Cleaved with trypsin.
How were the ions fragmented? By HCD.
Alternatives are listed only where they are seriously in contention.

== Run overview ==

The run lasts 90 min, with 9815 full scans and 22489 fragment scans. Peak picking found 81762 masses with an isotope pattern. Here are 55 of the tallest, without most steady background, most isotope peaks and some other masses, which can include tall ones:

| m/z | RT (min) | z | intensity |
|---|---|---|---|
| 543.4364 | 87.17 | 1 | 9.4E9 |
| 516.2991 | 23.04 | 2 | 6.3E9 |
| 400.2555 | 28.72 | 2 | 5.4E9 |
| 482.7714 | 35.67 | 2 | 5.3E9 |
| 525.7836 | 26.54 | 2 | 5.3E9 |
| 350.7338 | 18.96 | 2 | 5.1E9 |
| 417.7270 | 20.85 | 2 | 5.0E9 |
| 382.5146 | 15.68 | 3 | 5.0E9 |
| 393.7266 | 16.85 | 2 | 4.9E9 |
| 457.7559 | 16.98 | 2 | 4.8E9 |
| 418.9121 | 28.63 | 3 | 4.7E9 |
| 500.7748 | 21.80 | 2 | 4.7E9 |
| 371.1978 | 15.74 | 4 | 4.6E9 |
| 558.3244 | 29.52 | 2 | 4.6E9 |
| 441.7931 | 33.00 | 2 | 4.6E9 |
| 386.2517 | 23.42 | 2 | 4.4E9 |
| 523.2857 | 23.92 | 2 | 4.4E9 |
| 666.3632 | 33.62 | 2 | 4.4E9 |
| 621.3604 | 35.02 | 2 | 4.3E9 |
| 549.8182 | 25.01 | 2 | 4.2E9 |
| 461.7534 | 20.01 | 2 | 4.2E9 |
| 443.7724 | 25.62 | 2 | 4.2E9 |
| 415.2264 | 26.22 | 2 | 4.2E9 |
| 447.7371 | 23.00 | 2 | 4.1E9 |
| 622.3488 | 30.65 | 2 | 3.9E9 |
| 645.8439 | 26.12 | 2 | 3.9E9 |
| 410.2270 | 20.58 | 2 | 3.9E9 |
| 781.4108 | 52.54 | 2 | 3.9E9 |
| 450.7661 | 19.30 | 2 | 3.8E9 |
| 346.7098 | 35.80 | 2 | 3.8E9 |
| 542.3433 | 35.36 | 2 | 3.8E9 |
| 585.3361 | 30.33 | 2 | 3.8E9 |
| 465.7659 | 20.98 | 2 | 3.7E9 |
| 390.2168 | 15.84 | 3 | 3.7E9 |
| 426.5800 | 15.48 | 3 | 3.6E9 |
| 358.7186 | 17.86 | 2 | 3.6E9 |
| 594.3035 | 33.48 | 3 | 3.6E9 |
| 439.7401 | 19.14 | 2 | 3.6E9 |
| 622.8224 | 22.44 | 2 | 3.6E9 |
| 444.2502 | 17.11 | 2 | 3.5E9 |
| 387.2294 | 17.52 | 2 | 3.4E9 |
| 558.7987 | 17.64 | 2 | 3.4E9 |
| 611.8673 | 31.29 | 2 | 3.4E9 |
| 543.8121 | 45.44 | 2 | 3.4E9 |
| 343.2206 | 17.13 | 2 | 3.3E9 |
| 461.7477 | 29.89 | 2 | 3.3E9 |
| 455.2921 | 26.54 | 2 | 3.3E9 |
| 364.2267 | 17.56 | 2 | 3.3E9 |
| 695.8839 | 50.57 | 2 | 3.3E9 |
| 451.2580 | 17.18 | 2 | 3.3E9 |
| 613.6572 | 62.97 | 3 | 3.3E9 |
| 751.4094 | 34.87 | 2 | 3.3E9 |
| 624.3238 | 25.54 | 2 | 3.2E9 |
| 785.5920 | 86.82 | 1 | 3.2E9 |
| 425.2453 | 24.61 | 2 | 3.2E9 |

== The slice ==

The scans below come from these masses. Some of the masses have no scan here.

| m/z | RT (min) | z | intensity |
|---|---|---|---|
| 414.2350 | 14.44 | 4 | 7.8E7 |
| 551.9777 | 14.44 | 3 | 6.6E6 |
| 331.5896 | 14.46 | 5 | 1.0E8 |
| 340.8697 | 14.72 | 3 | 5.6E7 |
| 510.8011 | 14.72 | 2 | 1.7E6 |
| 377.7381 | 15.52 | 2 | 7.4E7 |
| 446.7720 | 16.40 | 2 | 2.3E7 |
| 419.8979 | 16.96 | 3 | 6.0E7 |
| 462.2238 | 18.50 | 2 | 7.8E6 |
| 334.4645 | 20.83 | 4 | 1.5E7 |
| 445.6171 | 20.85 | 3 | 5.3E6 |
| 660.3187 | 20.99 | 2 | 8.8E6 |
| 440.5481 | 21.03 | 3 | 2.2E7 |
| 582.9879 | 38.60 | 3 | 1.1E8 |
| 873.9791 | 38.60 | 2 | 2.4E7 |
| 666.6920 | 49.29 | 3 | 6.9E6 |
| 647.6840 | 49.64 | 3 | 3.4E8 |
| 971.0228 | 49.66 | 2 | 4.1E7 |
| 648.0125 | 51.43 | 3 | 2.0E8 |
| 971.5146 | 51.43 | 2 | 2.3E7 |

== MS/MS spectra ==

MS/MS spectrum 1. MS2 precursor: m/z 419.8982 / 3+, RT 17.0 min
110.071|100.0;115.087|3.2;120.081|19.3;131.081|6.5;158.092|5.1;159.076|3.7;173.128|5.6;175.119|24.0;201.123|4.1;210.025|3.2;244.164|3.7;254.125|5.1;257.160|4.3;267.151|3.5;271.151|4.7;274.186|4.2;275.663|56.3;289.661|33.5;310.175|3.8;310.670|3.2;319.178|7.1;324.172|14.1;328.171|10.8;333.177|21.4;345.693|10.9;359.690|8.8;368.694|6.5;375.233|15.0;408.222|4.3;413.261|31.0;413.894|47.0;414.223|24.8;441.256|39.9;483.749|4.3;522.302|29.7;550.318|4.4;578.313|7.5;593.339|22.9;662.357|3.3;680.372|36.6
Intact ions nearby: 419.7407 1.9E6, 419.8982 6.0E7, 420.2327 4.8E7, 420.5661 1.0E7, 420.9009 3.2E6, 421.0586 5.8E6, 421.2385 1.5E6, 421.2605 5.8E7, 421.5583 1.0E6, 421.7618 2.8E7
First choice: NRGLHSAFTVR
Confidence in the match: very high
Other candidates: none in contention
Fragment matches: 110.071 (imm H), 120.081 (imm F), 131.081 (int. SA-CO), 158.092 (y(1)-NH3), 159.076 (int. SA), 173.128 (int. TV-CO), 175.119 (y(1)), 201.123 (int. TV), 254.125 (b(2)-NH3), 257.160 (y(2)-NH3), 271.151 (b(2)), 274.186 (y(2)), 289.661 (b(5)²⁺), 324.172 (b(6)-H2O²⁺), 328.171 (b(3)), 333.177 (b(6)²⁺), 359.690 (b(7)-H2O²⁺), 368.694 (b(7)²⁺), 375.233 (y(3)), 413.261 (a(4)), 413.894 (prec-H2O³⁺), 414.223 (prec-NH3³⁺), 441.256 (b(4)), 483.749 (b(9)-H2O²⁺), 522.302 (y(4)), 550.318 (a(5)), 578.313 (b(5)), 593.339 (y(5)), 662.357 (y(6)-H2O), 680.372 (y(6))

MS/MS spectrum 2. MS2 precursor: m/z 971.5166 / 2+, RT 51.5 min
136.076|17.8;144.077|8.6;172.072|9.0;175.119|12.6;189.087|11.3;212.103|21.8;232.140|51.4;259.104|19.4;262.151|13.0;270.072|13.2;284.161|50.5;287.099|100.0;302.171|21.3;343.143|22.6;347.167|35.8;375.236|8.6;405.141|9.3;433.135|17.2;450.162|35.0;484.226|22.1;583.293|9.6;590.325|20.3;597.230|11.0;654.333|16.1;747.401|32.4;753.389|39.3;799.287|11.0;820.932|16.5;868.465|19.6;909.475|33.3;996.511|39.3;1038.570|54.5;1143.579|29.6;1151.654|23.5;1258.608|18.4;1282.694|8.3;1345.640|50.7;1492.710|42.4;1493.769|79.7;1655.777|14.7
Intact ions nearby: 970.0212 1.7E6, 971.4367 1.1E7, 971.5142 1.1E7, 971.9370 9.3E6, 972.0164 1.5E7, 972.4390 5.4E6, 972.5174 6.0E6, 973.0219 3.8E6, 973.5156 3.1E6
First choice: STIFPNMIGLTIAVHN[Deamidated]GR
Confidence in the match: very high
Other candidates: none in contention
Fragment matches: 175.119 (y(1)), 189.087 (b(2)), 212.103 (int. PN), 232.140 (y(2)), 284.161 (b(3)-H2O), 302.171 (b(3)), 343.143 (int. PNM), 347.167 (y(3)), 484.226 (y(4)), 583.293 (y(5)), 654.333 (y(6)), 747.401 (y(14)²⁺), 820.932 (y(15)²⁺), 868.465 (y(8)), 1038.570 (y(10)), 1151.654 (y(11)), 1282.694 (y(12))

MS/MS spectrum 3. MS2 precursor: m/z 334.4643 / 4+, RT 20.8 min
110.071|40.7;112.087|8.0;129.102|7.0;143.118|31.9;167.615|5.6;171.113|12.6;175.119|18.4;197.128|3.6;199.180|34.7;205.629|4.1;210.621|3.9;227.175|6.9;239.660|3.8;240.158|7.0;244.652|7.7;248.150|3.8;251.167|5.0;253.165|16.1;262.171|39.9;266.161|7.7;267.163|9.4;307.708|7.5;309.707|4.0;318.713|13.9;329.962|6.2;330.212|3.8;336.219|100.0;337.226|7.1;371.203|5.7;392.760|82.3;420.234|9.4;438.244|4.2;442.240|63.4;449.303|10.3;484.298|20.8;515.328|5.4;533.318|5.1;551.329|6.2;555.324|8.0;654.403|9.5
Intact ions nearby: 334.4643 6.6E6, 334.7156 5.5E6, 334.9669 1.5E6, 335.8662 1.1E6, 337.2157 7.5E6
First choice: HKATLLGLGLRR
Confidence in the match: very high
Other candidates: none in contention
Fragment matches: 110.071 (imm H), 112.087 (imm R-NH3), 143.118 (int. LG-CO), 171.113 (int. LG), 175.119 (y(1)), 199.180 (int. LL-CO), 210.621 (b(4)-H2O²⁺), 227.175 (int. LL), 248.150 (b(2)-H2O), 251.167 (y(4)²⁺), 266.161 (b(2)), 267.163 (b(5)-H2O²⁺), 307.708 (y(5)²⁺), 329.962 (prec-H2O⁴⁺), 330.212 (prec-H2O⁴⁺ isotope), 336.219 (y(6)²⁺), 392.760 (y(7)²⁺), 420.234 (b(4)-H2O), 438.244 (b(4)), 449.303 (y(8)²⁺), 484.298 (y(4)-NH3), 533.318 (b(5)-H2O), 551.329 (b(5)), 654.403 (y(6)-NH3)

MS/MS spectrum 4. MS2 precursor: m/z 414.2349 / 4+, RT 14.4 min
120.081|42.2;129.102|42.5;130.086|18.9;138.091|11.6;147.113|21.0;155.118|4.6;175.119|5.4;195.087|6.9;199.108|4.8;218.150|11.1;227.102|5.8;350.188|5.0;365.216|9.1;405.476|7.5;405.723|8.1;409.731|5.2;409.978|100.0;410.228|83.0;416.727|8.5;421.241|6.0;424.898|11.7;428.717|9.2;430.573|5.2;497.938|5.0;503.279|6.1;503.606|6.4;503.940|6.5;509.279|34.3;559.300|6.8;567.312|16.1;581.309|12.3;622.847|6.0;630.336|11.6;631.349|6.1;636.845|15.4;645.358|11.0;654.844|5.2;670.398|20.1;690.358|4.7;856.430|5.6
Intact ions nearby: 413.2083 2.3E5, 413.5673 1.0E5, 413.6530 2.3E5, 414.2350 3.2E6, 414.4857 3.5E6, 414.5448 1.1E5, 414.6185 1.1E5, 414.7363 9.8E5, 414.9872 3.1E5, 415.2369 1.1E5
First choice: KANRVTKPEAGHFAK
Confidence in the match: very high
Other candidates: none in contention
Fragment matches: 120.081 (imm F), 129.102 (y(1)-H2O), 130.086 (y(1)-NH3), 147.113 (y(1)), 195.087 (int. GH), 199.108 (int. PE-CO), 218.150 (y(2)), 227.102 (int. PE), 365.216 (y(3)), 409.731 (prec-H2O⁴⁺), 409.978 (prec-NH3⁴⁺), 410.228 (prec-NH3⁴⁺ isotope), 428.717 (y(8)²⁺), 430.573 (b(12)³⁺), 503.279 (b(14)³⁺), 509.279 (y(14)³⁺), 559.300 (y(5)), 630.336 (y(6)), 636.845 (b(12)-NH3²⁺), 645.358 (b(12)²⁺), 670.398 (b(6)), 856.430 (y(8))

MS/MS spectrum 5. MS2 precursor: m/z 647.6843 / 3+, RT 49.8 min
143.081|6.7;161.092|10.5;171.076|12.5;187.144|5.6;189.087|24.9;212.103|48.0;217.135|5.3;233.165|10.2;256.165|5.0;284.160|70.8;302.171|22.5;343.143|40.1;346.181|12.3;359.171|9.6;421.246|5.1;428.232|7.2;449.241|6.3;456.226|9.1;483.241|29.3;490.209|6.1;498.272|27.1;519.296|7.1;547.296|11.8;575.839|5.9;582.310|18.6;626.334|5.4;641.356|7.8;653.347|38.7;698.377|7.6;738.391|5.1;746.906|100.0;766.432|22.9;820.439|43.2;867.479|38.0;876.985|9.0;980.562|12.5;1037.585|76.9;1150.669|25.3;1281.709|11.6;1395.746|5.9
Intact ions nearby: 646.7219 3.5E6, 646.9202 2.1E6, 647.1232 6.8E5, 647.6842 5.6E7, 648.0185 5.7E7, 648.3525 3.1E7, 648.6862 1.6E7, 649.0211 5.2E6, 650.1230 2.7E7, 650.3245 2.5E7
Compared with scan 2, this peptide measures about 0.99 Da lighter. The peaks in common include that scan's b(2) and b(3). Shifted by that mass: that scan's y(3) to 346.181, y(4) to 483.241, y(5) to 582.310, y(6) to 653.347, y(8) to 867.479.
First choice: STIFPNMIGLTIAVHNGR
Confidence in the match: very high
Other candidates: none in contention
Fragment matches: 161.092 (a(2)), 171.076 (b(2)-H2O), 189.087 (b(2)), 212.103 (int. PN), 284.160 (b(3)-H2O), 302.171 (b(3)), 343.143 (int. PNM), 346.181 (y(3)), 359.171 (int. FPN), 421.246 (a(4)), 449.241 (b(4)), 456.226 (int. PNMI), 483.241 (y(4)), 490.209 (int. FPNM), 519.296 (y(10)²⁺), 547.296 (y(15)³⁺), 575.839 (y(11)²⁺), 582.310 (y(5)), 626.334 (int. PNMIGL), 641.356 (y(12)²⁺), 653.347 (y(6)), 698.377 (y(13)²⁺), 738.391 (y(14)-NH3²⁺), 746.906 (y(14)²⁺), 766.432 (y(7)), 820.439 (y(15)²⁺), 867.479 (y(8)), 876.985 (y(16)²⁺), 980.562 (y(9)), 1037.585 (y(10)), 1150.669 (y(11)), 1281.709 (y(12)), 1395.746 (y(13))

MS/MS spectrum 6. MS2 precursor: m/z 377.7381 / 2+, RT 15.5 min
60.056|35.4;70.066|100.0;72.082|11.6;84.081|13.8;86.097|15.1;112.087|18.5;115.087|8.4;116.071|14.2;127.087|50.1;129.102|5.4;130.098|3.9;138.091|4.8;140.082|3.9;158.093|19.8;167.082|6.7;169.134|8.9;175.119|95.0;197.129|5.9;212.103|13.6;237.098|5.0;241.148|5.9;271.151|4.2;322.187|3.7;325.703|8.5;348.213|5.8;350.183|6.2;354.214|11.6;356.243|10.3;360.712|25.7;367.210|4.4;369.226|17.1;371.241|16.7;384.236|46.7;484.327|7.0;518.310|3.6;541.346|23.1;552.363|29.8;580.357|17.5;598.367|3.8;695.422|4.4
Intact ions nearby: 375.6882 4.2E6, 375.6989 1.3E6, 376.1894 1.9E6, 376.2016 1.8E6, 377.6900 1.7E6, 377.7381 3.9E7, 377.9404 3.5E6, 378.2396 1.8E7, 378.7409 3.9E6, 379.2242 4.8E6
First choice: RGGLPVR
Confidence in the match: very high
Other candidates: none in contention
Fragment matches: 70.066 (imm P), 72.082 (imm V), 86.097 (imm L/I), 112.087 (imm R-NH3), 158.093 (y(1)-NH3), 169.134 (int. PV-CO), 175.119 (y(1)), 197.129 (int. PV), 241.148 (b(5)²⁺), 271.151 (b(3)), 354.214 (y(3)-NH3), 356.243 (a(4)), 367.210 (b(4)-NH3), 369.226 (prec-NH3²⁺), 371.241 (y(3)), 384.236 (b(4)), 484.327 (y(4)), 541.346 (y(5)), 552.363 (a(6)), 580.357 (b(6)), 598.367 (y(6))

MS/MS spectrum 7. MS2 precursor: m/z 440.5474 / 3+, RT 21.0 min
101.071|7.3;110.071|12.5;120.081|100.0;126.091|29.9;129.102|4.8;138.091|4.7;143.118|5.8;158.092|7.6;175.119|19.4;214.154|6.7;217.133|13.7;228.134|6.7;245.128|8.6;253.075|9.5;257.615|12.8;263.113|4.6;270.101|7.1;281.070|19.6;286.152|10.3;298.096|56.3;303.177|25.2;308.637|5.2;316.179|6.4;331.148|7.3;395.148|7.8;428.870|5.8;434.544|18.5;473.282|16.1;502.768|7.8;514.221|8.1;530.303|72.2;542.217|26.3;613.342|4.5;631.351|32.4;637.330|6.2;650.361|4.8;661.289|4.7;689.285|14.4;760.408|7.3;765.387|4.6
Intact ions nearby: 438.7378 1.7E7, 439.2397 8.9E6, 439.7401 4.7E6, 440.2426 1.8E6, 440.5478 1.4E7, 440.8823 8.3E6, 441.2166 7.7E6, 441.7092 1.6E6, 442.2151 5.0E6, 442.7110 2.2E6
First choice: C[Carbamidomethyl]HPFFTGK[Acetyl]QR
Confidence in the match: high
Other candidates: none in contention
Fragment matches: 101.071 (imm Q), 110.071 (imm H), 120.081 (imm F), 126.091 (imm K(ac)-NH3), 143.118 (imm K(ac)), 158.092 (y(1)-NH3), 175.119 (y(1)), 217.133 (int. PF-CO), 228.134 (int. GK[Acetyl]), 245.128 (int. PF), 270.101 (a(2)), 286.152 (y(2)-NH3), 298.096 (b(2)), 303.177 (y(2)), 316.179 (y(5)²⁺), 395.148 (b(3)), 434.544 (prec-H2O³⁺), 473.282 (y(3)), 502.768 (y(8)-H2O²⁺), 514.221 (a(4)), 530.303 (y(4)), 542.217 (b(4)), 613.342 (y(5)-H2O), 631.351 (y(5)), 661.289 (a(5)), 689.285 (b(5)), 760.408 (y(6)-H2O)

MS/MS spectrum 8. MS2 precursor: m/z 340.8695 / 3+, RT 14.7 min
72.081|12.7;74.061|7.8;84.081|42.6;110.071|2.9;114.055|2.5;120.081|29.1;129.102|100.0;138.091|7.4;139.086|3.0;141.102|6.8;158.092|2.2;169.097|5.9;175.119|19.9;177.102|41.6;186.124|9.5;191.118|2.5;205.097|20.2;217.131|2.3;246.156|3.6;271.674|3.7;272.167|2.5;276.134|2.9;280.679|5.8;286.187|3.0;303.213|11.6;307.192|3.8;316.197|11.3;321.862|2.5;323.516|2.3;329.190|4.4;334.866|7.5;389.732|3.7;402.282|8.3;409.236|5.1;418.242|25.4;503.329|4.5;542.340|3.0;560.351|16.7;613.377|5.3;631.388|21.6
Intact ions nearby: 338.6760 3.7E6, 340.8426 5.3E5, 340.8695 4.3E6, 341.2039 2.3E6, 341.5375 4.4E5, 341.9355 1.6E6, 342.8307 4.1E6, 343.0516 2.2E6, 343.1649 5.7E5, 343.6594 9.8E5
First choice: GKGFAGTVKR
Confidence in the match: very high
Other candidates: none in contention
Fragment matches: 72.081 (imm V), 74.061 (imm T), 84.081 (imm K-NH3), 120.081 (imm F), 158.092 (y(1)-NH3), 169.097 (b(2)-NH3), 175.119 (y(1)), 177.102 (int. GF-CO), 186.124 (b(2)), 205.097 (int. GF), 271.674 (y(5)-H2O²⁺), 272.167 (y(5)-NH3²⁺), 276.134 (int. GFA), 280.679 (y(5)²⁺), 286.187 (y(2)-NH3), 303.213 (y(2)), 307.192 (y(6)-H2O²⁺), 316.197 (y(6)²⁺), 321.862 (y(9)³⁺), 334.866 (prec-H2O³⁺), 389.732 (y(7)²⁺), 402.282 (y(3)), 409.236 (y(8)-H2O²⁺), 418.242 (y(8)²⁺), 503.329 (y(4)), 542.340 (y(5)-H2O), 560.351 (y(5)), 613.377 (y(6)-H2O), 631.388 (y(6))

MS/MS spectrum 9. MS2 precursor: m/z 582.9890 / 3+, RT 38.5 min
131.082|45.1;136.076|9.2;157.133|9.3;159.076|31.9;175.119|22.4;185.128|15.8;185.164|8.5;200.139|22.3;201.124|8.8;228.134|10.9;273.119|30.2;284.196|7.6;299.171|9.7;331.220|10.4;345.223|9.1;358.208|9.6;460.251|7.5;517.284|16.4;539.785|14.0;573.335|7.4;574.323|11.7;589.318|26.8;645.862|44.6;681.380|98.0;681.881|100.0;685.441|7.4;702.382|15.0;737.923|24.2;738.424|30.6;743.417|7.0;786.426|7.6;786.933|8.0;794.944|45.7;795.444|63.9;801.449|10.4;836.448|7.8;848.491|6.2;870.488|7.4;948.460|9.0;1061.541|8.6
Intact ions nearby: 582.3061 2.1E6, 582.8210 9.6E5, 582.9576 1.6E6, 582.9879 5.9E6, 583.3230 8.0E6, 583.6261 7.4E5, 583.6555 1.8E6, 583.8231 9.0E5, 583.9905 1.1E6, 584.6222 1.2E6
First choice: SANIALVLYK[Acetyl]DGERR
Confidence in the match: high
Other candidates: none in contention
Fragment matches: 131.082 (a(2)), 136.076 (imm Y), 157.133 (int. IA-CO), 159.076 (b(2)), 175.119 (y(1)), 185.128 (int. IA), 200.139 (int. NI-CO), 228.134 (int. NI), 273.119 (b(3)), 284.196 (int. ALV), 299.171 (int. ANI), 331.220 (y(2)), 517.284 (y(4)), 539.785 (y(8)²⁺), 589.318 (y(9)²⁺), 645.862 (y(10)²⁺), 681.380 (y(11)²⁺), 681.881 (y(11)²⁺ isotope), 737.923 (y(12)²⁺), 738.424 (y(12)²⁺ isotope), 786.426 (y(13)-NH3²⁺), 786.933 (y(13)-NH3²⁺ isotope), 794.944 (y(13)²⁺), 795.444 (y(13)²⁺ isotope), 948.460 (y(7)-NH3), 1061.541 (y(8)-NH3)

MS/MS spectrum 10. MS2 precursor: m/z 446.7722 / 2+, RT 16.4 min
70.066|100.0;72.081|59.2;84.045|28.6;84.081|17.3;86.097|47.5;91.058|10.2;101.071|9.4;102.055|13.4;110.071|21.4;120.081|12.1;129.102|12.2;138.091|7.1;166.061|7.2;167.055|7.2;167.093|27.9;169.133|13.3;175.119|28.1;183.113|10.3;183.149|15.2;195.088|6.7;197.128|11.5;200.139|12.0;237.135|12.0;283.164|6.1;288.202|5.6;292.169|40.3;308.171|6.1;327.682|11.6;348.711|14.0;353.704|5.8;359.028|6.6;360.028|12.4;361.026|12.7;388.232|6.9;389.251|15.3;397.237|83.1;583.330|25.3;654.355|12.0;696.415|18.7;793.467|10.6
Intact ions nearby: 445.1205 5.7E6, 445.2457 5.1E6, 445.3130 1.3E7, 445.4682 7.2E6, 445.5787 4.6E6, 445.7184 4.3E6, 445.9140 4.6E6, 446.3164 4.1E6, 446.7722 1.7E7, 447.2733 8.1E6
First choice: VPLH[Carbamidomethyl]TLR
Confidence in the match: high
Other candidates: none in contention
Fragment matches: 70.066 (imm P), 72.081 (imm V), 86.097 (imm L/I), 110.071 (imm H), 169.133 (a(2)), 175.119 (y(1)), 197.128 (b(2)), 283.164 (y(4)-H2O²⁺), 288.202 (y(2)), 292.169 (y(4)²⁺), 308.171 (int. LH[Carbamidomethyl]), 348.711 (y(5)²⁺), 388.232 (y(6)-H2O²⁺), 389.251 (y(3)), 397.237 (y(6)²⁺), 583.330 (y(4)), 696.415 (y(5)), 793.467 (y(6))

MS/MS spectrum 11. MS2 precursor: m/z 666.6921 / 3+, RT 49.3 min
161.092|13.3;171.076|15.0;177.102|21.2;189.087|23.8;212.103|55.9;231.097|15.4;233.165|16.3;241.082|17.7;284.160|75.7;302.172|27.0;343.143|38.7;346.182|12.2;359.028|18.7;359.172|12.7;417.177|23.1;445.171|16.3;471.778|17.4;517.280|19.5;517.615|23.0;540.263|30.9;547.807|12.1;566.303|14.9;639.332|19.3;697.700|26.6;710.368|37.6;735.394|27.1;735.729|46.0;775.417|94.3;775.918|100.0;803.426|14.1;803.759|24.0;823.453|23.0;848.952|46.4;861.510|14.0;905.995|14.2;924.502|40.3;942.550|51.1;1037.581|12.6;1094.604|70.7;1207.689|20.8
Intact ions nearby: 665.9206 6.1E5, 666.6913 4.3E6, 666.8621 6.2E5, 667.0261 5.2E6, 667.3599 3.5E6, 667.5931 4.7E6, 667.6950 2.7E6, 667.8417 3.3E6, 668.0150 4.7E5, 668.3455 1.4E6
Against scan 5, the neutral mass is about 57.02 Da heavier. Shared peaks include that scan's b(2), b(3) and y(3). Shifted by that mass: that scan's y(4) to 540.263, y(5) to 639.332, y(6) to 710.368, y(7) to 823.453, y(8) to 924.502.
First choice: STIFPNMIGLTIAVH[Carbamidomethyl]NGR
Confidence in the match: high
Other candidates: none in contention
Fragment matches: 161.092 (a(2)), 171.076 (b(2)-H2O), 189.087 (b(2)), 212.103 (int. PN), 284.160 (b(3)-H2O), 302.172 (b(3)), 343.143 (int. PNM), 346.182 (y(3)), 359.172 (int. FPN), 540.263 (y(4)), 547.807 (y(10)²⁺), 566.303 (y(15)³⁺), 639.332 (y(5)), 710.368 (y(6)), 775.417 (y(14)²⁺), 775.918 (y(14)²⁺ isotope), 823.453 (y(7)), 848.952 (y(15)²⁺), 924.502 (y(8)), 1037.581 (y(9)), 1094.604 (y(10)), 1207.689 (y(11))

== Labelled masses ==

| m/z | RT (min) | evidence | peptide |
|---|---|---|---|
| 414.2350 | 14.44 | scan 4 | KANRVTKPEAGHFAK |
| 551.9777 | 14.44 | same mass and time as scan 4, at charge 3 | KANRVTKPEAGHFAK |
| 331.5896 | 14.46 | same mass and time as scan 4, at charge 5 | KANRVTKPEAGHFAK |
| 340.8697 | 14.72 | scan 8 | GKGFAGTVKR |
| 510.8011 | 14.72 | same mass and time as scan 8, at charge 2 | GKGFAGTVKR |
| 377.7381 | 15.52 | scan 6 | RGGLPVR |
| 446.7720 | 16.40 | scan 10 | VPLH[Carbamidomethyl]TLR |
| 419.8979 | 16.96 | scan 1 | NRGLHSAFTVR |
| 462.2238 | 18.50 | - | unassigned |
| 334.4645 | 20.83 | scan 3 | HKATLLGLGLRR |
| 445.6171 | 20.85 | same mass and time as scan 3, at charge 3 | HKATLLGLGLRR |
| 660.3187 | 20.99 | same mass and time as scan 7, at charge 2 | C[Carbamidomethyl]HPFFTGK[Acetyl]QR |
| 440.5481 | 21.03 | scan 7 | C[Carbamidomethyl]HPFFTGK[Acetyl]QR |
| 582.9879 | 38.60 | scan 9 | SANIALVLYK[Acetyl]DGERR |
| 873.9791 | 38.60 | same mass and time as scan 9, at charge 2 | SANIALVLYK[Acetyl]DGERR |
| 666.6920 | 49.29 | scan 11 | STIFPNMIGLTIAVH[Carbamidomethyl]NGR |
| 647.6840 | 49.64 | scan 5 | STIFPNMIGLTIAVHNGR |
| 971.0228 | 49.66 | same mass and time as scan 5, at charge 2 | STIFPNMIGLTIAVHNGR |
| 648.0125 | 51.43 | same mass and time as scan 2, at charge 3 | STIFPNMIGLTIAVHN[Deamidated]GR |
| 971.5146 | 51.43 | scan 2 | STIFPNMIGLTIAVHN[Deamidated]GR |